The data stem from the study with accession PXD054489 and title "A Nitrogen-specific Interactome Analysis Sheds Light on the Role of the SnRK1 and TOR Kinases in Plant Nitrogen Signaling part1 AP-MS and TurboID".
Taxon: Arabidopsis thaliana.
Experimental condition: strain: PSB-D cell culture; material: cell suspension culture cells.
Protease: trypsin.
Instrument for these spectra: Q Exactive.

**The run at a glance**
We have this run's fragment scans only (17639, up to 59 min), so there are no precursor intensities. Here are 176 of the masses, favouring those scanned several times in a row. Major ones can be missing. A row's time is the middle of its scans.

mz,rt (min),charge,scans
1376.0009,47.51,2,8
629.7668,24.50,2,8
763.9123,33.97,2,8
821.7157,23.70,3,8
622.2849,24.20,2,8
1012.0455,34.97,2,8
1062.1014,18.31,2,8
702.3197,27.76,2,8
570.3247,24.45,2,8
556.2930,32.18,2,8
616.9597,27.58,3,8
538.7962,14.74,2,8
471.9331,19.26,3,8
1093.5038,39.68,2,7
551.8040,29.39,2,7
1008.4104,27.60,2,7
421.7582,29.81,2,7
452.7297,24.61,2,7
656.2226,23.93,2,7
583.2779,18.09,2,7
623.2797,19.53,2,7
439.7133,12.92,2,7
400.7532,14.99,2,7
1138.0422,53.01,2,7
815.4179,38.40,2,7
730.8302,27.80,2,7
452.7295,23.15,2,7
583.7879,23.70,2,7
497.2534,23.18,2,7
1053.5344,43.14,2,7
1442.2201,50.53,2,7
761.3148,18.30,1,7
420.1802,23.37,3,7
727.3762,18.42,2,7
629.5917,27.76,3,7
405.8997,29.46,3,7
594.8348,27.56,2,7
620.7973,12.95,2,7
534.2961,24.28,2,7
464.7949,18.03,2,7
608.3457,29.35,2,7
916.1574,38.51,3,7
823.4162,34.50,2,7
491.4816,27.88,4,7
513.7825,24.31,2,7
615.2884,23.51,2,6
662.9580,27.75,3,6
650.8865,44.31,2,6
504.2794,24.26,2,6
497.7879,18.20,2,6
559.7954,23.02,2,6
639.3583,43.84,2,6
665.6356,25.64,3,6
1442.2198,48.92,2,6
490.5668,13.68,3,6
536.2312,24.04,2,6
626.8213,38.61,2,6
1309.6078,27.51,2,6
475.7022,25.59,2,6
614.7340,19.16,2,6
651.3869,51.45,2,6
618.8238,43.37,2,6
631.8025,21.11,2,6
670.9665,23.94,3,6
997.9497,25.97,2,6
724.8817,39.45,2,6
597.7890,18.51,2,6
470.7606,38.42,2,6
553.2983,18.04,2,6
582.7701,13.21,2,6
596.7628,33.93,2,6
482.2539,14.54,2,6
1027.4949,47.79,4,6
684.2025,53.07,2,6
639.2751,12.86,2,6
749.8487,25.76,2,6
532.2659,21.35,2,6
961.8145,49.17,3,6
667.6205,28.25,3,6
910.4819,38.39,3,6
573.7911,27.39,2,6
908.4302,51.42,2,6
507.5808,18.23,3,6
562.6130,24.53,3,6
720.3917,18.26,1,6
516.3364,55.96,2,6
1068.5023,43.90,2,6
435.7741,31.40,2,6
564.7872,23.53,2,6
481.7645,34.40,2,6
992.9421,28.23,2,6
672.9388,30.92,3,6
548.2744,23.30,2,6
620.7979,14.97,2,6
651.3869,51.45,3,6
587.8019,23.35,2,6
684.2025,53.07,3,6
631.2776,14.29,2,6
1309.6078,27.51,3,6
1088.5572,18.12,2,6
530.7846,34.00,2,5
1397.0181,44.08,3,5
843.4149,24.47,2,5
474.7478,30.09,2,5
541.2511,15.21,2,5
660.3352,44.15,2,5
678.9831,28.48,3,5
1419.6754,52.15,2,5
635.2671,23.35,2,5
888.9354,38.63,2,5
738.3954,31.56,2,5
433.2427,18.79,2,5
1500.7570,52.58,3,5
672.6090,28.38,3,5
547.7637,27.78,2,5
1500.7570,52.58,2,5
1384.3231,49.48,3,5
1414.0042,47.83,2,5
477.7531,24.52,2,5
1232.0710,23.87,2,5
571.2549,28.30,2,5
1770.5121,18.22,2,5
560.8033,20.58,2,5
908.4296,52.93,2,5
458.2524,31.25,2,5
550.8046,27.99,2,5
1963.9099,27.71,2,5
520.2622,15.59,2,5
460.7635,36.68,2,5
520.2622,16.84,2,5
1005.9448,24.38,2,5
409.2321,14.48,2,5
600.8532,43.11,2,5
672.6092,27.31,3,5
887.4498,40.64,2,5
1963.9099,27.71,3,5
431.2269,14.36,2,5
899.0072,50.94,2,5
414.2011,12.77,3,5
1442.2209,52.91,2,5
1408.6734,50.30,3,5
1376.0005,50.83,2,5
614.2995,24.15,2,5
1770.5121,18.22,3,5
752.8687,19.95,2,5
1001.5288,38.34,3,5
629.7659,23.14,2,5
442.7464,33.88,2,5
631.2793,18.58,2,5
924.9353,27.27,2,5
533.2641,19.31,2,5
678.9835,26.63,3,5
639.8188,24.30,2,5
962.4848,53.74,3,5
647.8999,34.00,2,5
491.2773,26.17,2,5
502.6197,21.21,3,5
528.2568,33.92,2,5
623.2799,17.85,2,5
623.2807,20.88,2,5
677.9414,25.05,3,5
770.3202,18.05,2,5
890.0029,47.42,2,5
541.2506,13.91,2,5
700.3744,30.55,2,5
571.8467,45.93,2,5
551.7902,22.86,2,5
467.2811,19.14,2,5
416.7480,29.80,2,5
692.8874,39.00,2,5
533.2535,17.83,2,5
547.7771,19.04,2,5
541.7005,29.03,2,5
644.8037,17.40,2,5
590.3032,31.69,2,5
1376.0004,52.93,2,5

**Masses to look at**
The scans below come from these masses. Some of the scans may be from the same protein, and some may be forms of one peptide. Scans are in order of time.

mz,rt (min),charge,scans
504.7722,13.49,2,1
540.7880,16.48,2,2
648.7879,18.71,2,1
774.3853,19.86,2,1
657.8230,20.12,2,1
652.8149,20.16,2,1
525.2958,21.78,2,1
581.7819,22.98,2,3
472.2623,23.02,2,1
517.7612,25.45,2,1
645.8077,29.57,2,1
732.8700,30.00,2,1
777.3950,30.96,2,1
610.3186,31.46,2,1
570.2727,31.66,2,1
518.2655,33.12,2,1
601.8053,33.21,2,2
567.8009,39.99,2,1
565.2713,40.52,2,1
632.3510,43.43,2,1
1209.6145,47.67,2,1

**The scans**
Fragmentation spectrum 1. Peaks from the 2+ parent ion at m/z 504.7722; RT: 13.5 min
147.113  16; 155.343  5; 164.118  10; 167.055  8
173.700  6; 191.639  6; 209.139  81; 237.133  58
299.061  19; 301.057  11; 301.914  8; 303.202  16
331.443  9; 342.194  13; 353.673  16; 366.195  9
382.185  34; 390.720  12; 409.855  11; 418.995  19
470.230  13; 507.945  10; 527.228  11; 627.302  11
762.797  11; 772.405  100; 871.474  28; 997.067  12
Peptide call: HVFANHGVK (secure, 98%)
Identified fragments: 147.11 y1 | 303.20 y3 | 772.41 y7 | 871.47 y8 | 237.13 b2 | 353.67 b6++ | 382.19 b7++ | 366.20 b3-H2O | 209.14 a2

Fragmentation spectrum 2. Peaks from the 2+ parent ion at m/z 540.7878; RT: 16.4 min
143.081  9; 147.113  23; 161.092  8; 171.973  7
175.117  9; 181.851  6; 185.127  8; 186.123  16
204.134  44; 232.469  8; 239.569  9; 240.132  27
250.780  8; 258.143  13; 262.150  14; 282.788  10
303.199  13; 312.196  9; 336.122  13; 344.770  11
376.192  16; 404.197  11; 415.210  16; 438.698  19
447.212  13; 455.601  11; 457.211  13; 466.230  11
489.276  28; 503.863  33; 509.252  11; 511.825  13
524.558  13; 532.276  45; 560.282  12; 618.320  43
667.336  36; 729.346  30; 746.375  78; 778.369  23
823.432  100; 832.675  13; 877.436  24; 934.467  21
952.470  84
Peptide call: KEGVSYNVGK (secure, 99%)
Identified fragments: 147.11 y1 | 204.13 y2 | 303.20 y3 | 667.34 y6 | 823.43 y8 | 952.47 y9 | 258.14 b2 | 778.37 b7 | 877.44 b8 | 934.47 b9 | 186.12 y2-H2O | 240.13 b2-H2O | 532.28 prec-NH3++
Apparently also in the isolation window: STM(+15.99)QELNSR, charge 2, m/z 541.25; its peaks: 175.12 y1 | 262.15 y2 | 336.12 b3 | 376.19 y3 | 489.28 y4 | 618.32 y5 | 746.38 y6

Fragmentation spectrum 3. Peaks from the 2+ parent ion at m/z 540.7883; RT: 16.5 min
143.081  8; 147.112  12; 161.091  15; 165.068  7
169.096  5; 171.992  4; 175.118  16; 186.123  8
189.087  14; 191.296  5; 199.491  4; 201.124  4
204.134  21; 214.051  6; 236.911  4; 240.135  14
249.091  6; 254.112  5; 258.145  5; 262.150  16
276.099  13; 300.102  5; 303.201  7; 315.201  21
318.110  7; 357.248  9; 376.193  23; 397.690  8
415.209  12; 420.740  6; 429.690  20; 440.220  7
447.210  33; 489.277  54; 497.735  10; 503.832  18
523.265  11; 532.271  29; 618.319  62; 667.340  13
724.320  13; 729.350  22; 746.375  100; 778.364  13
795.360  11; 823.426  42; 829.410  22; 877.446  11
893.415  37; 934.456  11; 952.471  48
Same precursor as scan 2 and at about the same time. Recurring here: scan 2's b8, b9, y1, y2, y3, y6, y8 and y9.
Peptide call: KEGVSYNVGK (secure, 99%)
Identified fragments: 147.11 y1 | 204.13 y2 | 303.20 y3 | 667.34 y6 | 823.43 y8 | 952.47 y9 | 258.15 b2 | 778.36 b7 | 877.45 b8 | 934.46 b9 | 186.12 y2-H2O | 240.14 b2-H2O | 532.27 prec-NH3++
Apparently also in the isolation window: STM(+15.99)QELNSR, charge 2, m/z 541.25; its peaks: 175.12 y1 | 189.09 b2 | 262.15 y2 | 376.19 y3 | 489.28 y4 | 618.32 y5 | 746.38 y6 | 893.42 y7

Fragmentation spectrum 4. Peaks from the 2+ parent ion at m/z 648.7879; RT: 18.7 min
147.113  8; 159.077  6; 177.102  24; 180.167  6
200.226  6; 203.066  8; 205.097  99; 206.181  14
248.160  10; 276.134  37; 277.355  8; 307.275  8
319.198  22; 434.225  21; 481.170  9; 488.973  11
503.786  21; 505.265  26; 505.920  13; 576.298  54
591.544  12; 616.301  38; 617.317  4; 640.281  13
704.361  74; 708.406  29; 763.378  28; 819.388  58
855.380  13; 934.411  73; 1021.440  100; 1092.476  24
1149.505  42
Peptide call: FGASDDGAAADATK (secure, 99%)
Identified fragments: 147.11 y1 | 248.16 y2 | 319.20 y3 | 434.23 y4 | 505.27 y5 | 576.30 y6 | 704.36 y8 | 819.39 y9 | 934.41 y10 | 1021.44 y11 | 1092.48 y12 | 1149.51 y13 | 205.10 b2 | 276.13 b3 | 177.10 a2 | 640.28 prec-NH3++ | 159.08 int. AS | 203.07 int. SD

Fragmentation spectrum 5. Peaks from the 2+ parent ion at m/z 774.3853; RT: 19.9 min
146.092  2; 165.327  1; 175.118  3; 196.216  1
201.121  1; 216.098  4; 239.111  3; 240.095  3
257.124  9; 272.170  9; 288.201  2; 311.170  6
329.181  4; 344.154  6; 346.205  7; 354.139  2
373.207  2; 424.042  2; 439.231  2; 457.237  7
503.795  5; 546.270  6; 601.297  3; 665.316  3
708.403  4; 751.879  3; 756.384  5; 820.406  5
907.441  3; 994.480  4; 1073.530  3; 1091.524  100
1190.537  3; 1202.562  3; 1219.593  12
Peptide call: ISQQPSSSSSSSIPR (secure, 99%)
Identified fragments: 175.12 y1 | 272.17 y2 | 820.41 y8 | 907.44 y9 | 994.48 y10 | 1091.52 y11 | 546.27 y11++ | 1219.59 y12 | 201.12 b2 | 329.18 b3 | 457.24 b4 | 1073.53 y11-H2O | 1202.56 y12-NH3 | 601.30 y12-H2O++ | 665.32 y13-H2O++ | 311.17 b3-H2O | 439.23 b4-H2O | 216.10 int. SQ | 257.12 int. QQ | 344.15 int. SQQ

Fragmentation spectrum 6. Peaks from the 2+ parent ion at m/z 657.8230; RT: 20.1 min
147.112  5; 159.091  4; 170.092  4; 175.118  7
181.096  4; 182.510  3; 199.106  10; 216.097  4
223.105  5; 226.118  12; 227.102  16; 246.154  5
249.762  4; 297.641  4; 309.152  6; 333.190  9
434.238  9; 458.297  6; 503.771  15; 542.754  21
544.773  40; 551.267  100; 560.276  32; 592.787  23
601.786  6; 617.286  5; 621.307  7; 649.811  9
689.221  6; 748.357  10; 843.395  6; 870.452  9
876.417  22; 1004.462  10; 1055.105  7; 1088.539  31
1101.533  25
Peptide call: none found

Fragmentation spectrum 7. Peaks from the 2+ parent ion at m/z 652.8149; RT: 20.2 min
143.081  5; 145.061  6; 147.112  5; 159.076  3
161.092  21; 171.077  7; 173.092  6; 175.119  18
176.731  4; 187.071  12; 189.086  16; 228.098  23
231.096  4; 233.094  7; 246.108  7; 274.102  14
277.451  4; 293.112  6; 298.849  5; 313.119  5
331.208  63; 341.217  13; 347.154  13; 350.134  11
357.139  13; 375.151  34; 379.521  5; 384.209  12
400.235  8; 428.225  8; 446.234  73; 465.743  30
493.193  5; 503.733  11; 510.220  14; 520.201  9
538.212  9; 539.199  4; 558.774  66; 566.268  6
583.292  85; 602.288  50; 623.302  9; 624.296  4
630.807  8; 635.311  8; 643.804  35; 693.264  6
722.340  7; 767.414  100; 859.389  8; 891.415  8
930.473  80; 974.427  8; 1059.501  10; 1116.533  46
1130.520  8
Peptide call: TSGEYLAHN(+0.98)GVR (secure, 99%)
Identified fragments: 175.12 y1 | 331.21 y3 | 446.23 y4 | 583.29 y5 | 767.41 y7 | 384.21 y7++ | 930.47 y8 | 465.74 y8++ | 1116.53 y10 | 558.77 y10++ | 602.29 y11++ | 189.09 b2 | 246.11 b3 | 375.15 b4 | 538.21 b5 | 722.34 b7 | 859.39 b8 | 974.43 b9 | 1130.52 b11 | 428.23 y4-H2O | 566.27 y5-NH3 | 171.08 b2-H2O | 228.10 b3-H2O | 357.14 b4-H2O | 520.20 b5-H2O | 161.09 a2 | 347.15 a4 | 510.22 a5 | 643.80 prec-H2O++ | 145.06 int. SG | 159.08 int. GE-CO | 187.07 int. GE | 274.10 int. SGE | 293.11 int. EY | 350.13 int. GEY

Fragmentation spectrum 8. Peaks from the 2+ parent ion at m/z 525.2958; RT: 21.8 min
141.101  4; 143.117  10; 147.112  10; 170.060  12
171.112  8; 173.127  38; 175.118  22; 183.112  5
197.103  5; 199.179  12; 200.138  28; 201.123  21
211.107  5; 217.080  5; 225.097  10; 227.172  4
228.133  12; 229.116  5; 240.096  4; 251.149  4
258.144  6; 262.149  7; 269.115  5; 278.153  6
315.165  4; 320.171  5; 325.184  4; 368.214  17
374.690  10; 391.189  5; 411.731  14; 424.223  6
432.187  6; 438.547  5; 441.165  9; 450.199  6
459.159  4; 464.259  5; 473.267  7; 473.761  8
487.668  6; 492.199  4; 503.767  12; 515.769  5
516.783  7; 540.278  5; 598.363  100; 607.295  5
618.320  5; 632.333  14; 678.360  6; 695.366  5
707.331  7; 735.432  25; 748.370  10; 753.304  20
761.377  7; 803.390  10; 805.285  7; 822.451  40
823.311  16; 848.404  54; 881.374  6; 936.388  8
Peptide call: NLSHPNIVR (probable, 95%)
Identified fragments: 175.12 y1 | 598.36 y5 | 368.21 y6++ | 822.45 y7 | 411.73 y7++ | 228.13 b2 | 315.17 b3 | 211.11 b2-NH3 | 200.14 a2 | 516.78 prec-NH3++ | 325.18 int. PNI

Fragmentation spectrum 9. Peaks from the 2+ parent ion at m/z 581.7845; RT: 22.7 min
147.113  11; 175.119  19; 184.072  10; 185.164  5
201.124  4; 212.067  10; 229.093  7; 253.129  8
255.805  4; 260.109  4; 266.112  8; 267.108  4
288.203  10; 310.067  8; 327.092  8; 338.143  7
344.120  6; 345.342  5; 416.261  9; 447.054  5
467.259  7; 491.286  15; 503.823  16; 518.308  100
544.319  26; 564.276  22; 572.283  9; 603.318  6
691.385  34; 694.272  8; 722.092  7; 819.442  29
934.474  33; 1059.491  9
Peptide call: NNDQFQQLR (secure, 99%)
Identified fragments: 175.12 y1 | 288.20 y2 | 416.26 y3 | 544.32 y4 | 691.39 y5 | 819.44 y6 | 934.47 y7 | 229.09 b2 | 344.12 b3 | 212.07 b2-NH3 | 327.09 b3-NH3

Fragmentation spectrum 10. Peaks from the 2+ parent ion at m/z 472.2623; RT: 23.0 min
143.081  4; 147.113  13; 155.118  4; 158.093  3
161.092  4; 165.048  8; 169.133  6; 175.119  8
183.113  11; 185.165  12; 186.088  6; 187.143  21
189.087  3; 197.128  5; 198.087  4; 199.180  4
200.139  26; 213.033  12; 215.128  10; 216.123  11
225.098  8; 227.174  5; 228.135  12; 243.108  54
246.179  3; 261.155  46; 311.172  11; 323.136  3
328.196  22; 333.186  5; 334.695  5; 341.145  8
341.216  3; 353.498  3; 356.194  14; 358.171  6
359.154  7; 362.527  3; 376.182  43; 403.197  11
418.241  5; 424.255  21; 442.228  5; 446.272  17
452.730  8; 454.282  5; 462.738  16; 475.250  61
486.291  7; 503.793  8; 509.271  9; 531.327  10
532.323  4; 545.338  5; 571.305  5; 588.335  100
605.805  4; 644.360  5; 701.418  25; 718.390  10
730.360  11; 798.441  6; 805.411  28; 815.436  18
Peptide call: GANILVDNK (secure, 99%)
Identified fragments: 147.11 y1 | 261.16 y2 | 376.18 y3 | 475.25 y4 | 588.34 y5 | 701.42 y6 | 243.11 b3 | 356.19 b4 | 358.17 y3-H2O | 359.15 y3-NH3 | 571.31 y5-NH3 | 798.44 y7-NH3 | 225.10 b3-H2O | 328.20 a4 | 158.09 int. AN-CO | 186.09 int. AN | 199.18 int. IL-CO | 200.14 int. NI-CO | 227.17 int. IL | 228.14 int. NI | 341.22 int. NIL | 442.23 int. LVDN

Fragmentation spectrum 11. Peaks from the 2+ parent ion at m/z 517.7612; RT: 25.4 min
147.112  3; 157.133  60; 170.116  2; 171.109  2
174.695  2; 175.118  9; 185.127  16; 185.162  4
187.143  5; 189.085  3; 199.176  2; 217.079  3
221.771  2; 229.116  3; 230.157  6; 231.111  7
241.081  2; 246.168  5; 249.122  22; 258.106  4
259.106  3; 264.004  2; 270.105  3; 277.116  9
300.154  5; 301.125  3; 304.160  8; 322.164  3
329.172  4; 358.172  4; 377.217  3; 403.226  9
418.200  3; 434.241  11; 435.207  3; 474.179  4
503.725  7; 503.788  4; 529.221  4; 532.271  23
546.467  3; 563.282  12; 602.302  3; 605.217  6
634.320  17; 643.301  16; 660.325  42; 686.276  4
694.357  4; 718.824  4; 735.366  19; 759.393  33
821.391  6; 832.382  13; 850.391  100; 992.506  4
Peptide call: AIDTAEGMVK (secure, 99%)
Identified fragments: 147.11 y1 | 377.22 y3 | 434.24 y4 | 563.28 y5 | 634.32 y6 | 735.37 y7 | 850.39 y8 | 185.13 b2 | 300.15 b3 | 832.38 y8-H2O | 157.13 a2 | 189.09 int. DT-CO | 217.08 int. DT | 229.12 int. ID | 258.11 int. AEG

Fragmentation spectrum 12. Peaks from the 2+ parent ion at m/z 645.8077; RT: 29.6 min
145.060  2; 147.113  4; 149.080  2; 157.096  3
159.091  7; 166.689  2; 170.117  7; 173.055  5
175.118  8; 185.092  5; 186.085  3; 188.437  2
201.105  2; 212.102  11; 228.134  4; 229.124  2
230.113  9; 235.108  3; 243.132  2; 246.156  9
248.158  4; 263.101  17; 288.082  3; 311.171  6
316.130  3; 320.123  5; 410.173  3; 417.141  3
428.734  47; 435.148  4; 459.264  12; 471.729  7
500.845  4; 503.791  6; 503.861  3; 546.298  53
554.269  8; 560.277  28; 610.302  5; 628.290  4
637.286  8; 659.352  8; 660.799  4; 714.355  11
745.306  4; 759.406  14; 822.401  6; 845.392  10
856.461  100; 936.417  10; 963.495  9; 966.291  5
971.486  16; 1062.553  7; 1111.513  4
Peptide call: GDFDPNVSGGVAR (secure, 99%)
Identified fragments: 175.12 y1 | 246.16 y2 | 459.26 y5 | 546.30 y6 | 759.41 y8 | 856.46 y9 | 428.73 y9++ | 971.49 y10 | 173.06 b2 | 320.12 b3 | 435.15 b4 | 745.31 b7 | 417.14 b4-H2O | 145.06 a2 | 637.29 prec-NH3++ | 157.10 int. GV | 212.10 int. PN | 228.13 int. GVA | 235.11 int. DF-CO | 263.10 int. DF | 311.17 int. PNV

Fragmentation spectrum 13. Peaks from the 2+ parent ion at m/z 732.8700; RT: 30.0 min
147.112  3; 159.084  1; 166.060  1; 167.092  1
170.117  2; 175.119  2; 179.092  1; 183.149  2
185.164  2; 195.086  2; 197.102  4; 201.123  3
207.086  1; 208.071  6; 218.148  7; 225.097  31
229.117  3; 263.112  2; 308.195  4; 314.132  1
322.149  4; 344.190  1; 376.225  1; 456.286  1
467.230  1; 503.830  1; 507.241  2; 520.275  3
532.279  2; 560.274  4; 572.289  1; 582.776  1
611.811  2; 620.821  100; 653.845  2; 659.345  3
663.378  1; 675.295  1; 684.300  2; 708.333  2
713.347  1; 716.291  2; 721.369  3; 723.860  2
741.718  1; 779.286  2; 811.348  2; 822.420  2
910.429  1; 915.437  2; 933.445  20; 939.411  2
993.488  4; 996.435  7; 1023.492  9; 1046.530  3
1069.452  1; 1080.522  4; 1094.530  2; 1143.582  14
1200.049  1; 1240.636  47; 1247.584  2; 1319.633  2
Peptide call: SHPPIPDTLSSDAK (secure, 99%)
Identified fragments: 147.11 y1 | 218.15 y2 | 507.24 y5 | 721.37 y7 | 933.45 y9 | 467.23 y9++ | 1046.53 y10 | 1143.58 y11 | 1240.64 y12 | 620.82 y12++ | 225.10 b2 | 322.15 b3 | 532.28 b5 | 1247.58 b12 | 201.12 y2-NH3 | 915.44 y9-H2O | 611.81 y12-H2O++ | 207.09 b2-H2O | 197.10 a2 | 723.86 prec-H2O++ | 308.20 int. PPI | 314.13 int. PDT | 520.28 int. PPIPD

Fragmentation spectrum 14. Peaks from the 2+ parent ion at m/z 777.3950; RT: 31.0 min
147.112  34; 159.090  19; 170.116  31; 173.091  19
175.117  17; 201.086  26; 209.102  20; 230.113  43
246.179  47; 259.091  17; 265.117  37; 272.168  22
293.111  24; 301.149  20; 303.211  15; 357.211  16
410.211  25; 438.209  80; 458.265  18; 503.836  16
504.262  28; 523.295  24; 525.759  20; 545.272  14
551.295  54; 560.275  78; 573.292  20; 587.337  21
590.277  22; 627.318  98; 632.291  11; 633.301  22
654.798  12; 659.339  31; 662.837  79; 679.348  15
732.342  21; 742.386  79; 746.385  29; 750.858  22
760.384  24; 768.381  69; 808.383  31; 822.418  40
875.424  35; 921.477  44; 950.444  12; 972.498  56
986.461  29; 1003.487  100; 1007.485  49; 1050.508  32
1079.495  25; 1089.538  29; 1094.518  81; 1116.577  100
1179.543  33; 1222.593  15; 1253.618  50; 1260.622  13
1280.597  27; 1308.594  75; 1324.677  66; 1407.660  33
Peptide call: TQAHIQELEEEVK (secure, 99%)
Identified fragments: 147.11 y1 | 246.18 y2 | 504.26 y4 | 633.30 y5 | 746.39 y6 | 875.42 y7 | 1003.49 y8 | 1116.58 y9 | 1253.62 y10 | 627.32 y10++ | 1324.68 y11 | 662.84 y11++ | 230.11 b2 | 301.15 b3 | 438.21 b4 | 551.30 b5 | 679.35 b6 | 808.38 b7 | 921.48 b8 | 1050.51 b9 | 525.76 b9++ | 1179.54 b10 | 590.28 b10++ | 1308.59 b11 | 654.80 b11++ | 1407.66 b12 | 357.21 y3-H2O | 986.46 y8-NH3 | 410.21 a4 | 523.30 a5 | 1280.60 a11 | 768.38 prec-H2O++ | 209.10 int. AH | 259.09 int. EE

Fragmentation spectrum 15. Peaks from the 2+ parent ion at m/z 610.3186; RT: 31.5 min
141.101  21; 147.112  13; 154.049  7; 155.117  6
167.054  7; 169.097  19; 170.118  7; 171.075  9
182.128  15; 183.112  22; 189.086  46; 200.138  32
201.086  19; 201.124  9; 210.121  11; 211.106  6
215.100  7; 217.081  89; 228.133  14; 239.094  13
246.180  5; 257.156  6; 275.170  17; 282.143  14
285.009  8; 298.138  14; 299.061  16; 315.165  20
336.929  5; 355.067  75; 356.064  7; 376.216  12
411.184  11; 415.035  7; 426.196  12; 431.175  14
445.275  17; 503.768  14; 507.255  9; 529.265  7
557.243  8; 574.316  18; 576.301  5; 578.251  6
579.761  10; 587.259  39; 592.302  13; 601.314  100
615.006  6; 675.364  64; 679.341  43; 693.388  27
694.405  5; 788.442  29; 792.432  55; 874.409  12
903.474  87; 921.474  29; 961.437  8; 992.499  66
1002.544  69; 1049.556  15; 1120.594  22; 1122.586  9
Peptide call: QVAELATMTGAK (probable, 95%)
Identified fragments: 147.11 y1 | 275.17 y3 | 376.22 y4 | 507.26 y5 | 679.34 y7 | 792.43 y8 | 921.47 y9 | 992.50 y10 | 228.13 b2 | 201.12 y2-NH3 | 210.12 b2-H2O | 211.11 b2-NH3 | 282.14 b3-NH3 | 411.18 b4-NH3 | 200.14 a2 | 601.31 prec-H2O++

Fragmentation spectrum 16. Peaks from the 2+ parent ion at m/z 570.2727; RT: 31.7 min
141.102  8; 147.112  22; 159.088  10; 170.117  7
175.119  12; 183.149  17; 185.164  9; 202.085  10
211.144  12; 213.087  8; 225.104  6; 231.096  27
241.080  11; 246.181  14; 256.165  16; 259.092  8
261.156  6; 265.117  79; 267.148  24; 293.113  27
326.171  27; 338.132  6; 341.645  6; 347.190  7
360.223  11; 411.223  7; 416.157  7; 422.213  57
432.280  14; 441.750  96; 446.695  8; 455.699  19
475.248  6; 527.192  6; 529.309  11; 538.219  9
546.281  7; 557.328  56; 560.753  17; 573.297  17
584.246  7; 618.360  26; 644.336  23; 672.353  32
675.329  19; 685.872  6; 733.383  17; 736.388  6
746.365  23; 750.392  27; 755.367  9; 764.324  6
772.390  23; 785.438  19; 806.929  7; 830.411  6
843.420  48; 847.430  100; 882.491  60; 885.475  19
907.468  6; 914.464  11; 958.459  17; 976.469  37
Peptide call: YENDWSVVK (secure, 99%)
Identified fragments: 147.11 y1 | 246.18 y2 | 432.28 y4 | 618.36 y5 | 733.38 y6 | 847.43 y7 | 976.47 y8 | 293.11 b2 | 958.46 y8-H2O | 265.12 a2 | 416.16 int. NDW

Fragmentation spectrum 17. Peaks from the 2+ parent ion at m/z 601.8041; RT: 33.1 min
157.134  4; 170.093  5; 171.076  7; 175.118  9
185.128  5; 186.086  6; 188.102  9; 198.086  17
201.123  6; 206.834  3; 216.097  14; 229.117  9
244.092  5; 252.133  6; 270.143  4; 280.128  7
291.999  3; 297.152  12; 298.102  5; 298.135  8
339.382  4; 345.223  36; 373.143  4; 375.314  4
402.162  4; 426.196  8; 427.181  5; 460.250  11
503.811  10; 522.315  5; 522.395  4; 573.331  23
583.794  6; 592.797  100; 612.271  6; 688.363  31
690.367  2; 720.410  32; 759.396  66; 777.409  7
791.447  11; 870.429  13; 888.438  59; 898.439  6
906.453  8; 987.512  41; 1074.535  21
Peptide call: unknown

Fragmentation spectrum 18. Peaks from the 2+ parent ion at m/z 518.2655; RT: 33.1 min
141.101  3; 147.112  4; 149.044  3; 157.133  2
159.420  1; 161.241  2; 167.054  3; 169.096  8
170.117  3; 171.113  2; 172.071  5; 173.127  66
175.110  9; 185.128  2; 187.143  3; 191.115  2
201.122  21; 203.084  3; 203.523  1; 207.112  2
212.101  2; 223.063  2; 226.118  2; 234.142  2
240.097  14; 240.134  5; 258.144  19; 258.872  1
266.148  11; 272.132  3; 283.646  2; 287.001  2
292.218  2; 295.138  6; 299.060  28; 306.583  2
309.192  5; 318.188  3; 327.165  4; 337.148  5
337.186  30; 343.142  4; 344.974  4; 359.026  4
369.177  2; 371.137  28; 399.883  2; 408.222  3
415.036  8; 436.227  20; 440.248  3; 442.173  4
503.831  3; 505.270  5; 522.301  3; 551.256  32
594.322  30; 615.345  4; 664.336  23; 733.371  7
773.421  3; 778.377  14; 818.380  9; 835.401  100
Peptide call: SLGNIDFNR (secure, 99%)
Identified fragments: 436.23 y3 | 551.26 y4 | 664.34 y5 | 778.38 y6 | 835.40 y7 | 201.12 b2 | 258.14 b3 | 272.13 y2-NH3 | 818.38 y7-NH3 | 240.13 b3-H2O | 173.13 a2 | 171.11 int. LG | 172.07 int. GN

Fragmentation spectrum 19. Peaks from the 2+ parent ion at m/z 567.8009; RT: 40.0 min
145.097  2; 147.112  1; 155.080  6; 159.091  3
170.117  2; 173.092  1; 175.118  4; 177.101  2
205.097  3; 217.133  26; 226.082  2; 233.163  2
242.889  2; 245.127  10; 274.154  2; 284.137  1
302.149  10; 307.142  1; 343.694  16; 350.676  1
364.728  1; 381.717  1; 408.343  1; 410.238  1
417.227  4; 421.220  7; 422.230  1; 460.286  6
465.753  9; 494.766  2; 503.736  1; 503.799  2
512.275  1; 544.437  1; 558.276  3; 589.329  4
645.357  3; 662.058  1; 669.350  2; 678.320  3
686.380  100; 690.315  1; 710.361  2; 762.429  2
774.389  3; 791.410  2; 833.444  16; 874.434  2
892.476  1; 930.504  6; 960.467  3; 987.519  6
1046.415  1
Peptide call: FGPFPESVVR (secure, 99%)
Identified fragments: 175.12 y1 | 460.29 y4 | 589.33 y5 | 686.38 y6 | 343.69 y6++ | 833.44 y7 | 417.23 y7++ | 930.50 y8 | 465.75 y8++ | 987.52 y9 | 205.10 b2 | 302.15 b3 | 669.35 y6-NH3 | 284.14 b3-H2O | 177.10 a2 | 274.15 a3 | 155.08 int. GP | 217.13 int. PF-CO | 245.13 int. PF

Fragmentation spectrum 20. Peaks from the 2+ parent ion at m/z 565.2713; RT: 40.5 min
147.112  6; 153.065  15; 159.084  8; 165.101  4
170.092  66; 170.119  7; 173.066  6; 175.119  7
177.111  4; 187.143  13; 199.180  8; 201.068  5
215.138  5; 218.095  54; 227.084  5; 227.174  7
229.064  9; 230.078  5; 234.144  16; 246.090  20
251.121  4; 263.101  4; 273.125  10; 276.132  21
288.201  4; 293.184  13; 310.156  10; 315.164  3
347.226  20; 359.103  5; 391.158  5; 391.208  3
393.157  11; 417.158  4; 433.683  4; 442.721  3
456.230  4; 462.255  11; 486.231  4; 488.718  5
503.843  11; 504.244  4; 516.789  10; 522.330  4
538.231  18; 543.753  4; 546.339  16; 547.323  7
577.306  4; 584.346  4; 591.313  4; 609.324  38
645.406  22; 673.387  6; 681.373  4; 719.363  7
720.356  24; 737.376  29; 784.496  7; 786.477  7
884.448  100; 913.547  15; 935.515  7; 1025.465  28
Peptide call: NMFQFDISK (uncertain, 50%) or NMFQFDLSK (uncertain, 50%)
Identified fragments, taking the likeliest candidate: 147.11 y1 | 234.14 y2 | 347.23 y3 | 462.26 y4 | 609.32 y5 | 737.38 y6 | 884.45 y7 | 442.72 y7++ | 246.09 b2 | 393.16 b3 | 591.31 y5-H2O | 719.36 y6-H2O | 720.36 y6-NH3 | 229.06 b2-NH3 | 218.10 a2 | 263.10 int. FD | 276.13 int. FQ | 391.16 int. QFD | 504.24 int. QFDI | 538.23 int. FQFD

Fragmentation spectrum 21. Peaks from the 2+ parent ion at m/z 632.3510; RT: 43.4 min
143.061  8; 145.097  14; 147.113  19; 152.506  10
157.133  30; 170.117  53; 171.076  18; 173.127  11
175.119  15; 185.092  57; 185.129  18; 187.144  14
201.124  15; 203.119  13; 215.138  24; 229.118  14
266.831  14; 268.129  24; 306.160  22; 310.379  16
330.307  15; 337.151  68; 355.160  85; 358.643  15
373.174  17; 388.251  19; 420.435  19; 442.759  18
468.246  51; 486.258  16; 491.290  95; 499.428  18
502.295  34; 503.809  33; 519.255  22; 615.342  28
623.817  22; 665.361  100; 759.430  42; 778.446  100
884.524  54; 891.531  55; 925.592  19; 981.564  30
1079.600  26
Peptide call: (+42.01)-AATSLLYNQLK (secure, 99%)
Identified fragments: 147.11 y1 | 388.25 y3 | 502.30 y4 | 665.36 y5 | 778.45 y6 | 891.53 y7 | 1079.60 y9 | 185.09 b2 | 373.17 b4 | 486.26 b5 | 268.13 b3-H2O | 355.16 b4-H2O | 468.25 b5-H2O | 173.13 int. SL-CO | 201.12 int. SL | 519.26 int. LYNQ

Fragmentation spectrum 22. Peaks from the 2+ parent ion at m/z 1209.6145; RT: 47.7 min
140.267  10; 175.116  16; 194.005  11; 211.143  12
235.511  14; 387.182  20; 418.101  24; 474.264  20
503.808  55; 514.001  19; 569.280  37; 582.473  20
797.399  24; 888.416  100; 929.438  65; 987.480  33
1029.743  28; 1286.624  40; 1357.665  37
Peptide call: LGSEVTVVEFAADIVPAMDGEIR (probable, 90%)
Identified fragments: 175.12 y1 | 474.26 y4 | 888.42 y8 | 987.48 y9 | 1286.62 y12 | 1357.67 y13 | 387.18 b4 | 569.28 b6-H2O

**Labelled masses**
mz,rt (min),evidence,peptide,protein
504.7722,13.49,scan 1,HVFANHGVK,LPD2
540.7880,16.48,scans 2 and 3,KEGVSYNVGK,LPD2
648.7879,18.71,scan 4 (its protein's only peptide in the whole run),FGASDDGAAADATK,COP1-interacting protein-like protein (F4IDB4) (rests on one peptide)
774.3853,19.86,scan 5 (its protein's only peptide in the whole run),ISQQPSSSSSSSIPR,BHLH147 (rests on one peptide)
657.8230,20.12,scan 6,not assigned,-
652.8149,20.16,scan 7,TSGEYLAHN(+0.98)GVR,PGM2
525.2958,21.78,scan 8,NLSHPNIVR,ANP1 (or a close relative)
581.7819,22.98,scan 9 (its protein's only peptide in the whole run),NNDQFQQLR,RAD23B (rests on one peptide)
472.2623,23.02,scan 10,GANILVDNK,ANP1 (or a close relative)
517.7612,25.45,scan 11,AIDTAEGMVK,LPD2
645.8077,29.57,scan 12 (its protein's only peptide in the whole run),GDFDPNVSGGVAR,Uncharacterized protein (A0A5S9XD64) (rests on one peptide)
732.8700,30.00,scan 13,SHPPIPDTLSSDAK,ANP1
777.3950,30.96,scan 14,TQAHIQELEEEVK,ANP1 (or a close relative)
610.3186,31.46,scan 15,QVAELATMTGAK,ANP1
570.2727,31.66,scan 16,YENDWSVVK,PGM2
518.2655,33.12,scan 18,SLGNIDFNR,hypothetical protein (A0A7G2FBI7)
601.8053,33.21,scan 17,not assigned,-
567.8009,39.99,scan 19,FGPFPESVVR,ANP1
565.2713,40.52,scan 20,NMFQFDISK (I or L uncertain),hypothetical protein (A0A7G2FBI7) (or a close relative)
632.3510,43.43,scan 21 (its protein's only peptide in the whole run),(+42.01)-AATSLLYNQLK,KDSA1 (rests on one peptide)
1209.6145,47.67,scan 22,LGSEVTVVEFAADIVPAMDGEIR,LPD2

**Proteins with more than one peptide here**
- Scans 1, 2, 3, 11 and 22: 4 peptides of Dihydrolipoyl dehydrogenase 2, mitochondrial (LPD2, Q9M5K2). These scans cover residues 105-113, 236-258, 410-419 and 430-439 of its 507 residues.
- Scans 7 and 16: 2 peptides of Probable 2,3-bisphosphoglycerate-independent phosphoglycerate mutase 2 (PGM2, Q9M9K1). These scans cover residues 215-223 and 342-353 of its 560 residues.
- Scans 8, 10, 13, 14, 15 and 19: 6 peptides of Mitogen-activated protein kinase kinase kinase ANP1 (ANP1, O22040). These scans cover residues 112-124, 128-136, 166-175, 200-208, 221-232 and 292-305 of its 666 residues. 3 of the peptides could also come from a close relative.
- Scans 18 and 20: 2 peptides of hypothetical protein (AT9943_LOCUS18523, A0A7G2FBI7). These scans cover residues 213-221 and 251-259 of its 793 residues. 1 of the peptides could also come from a close relative.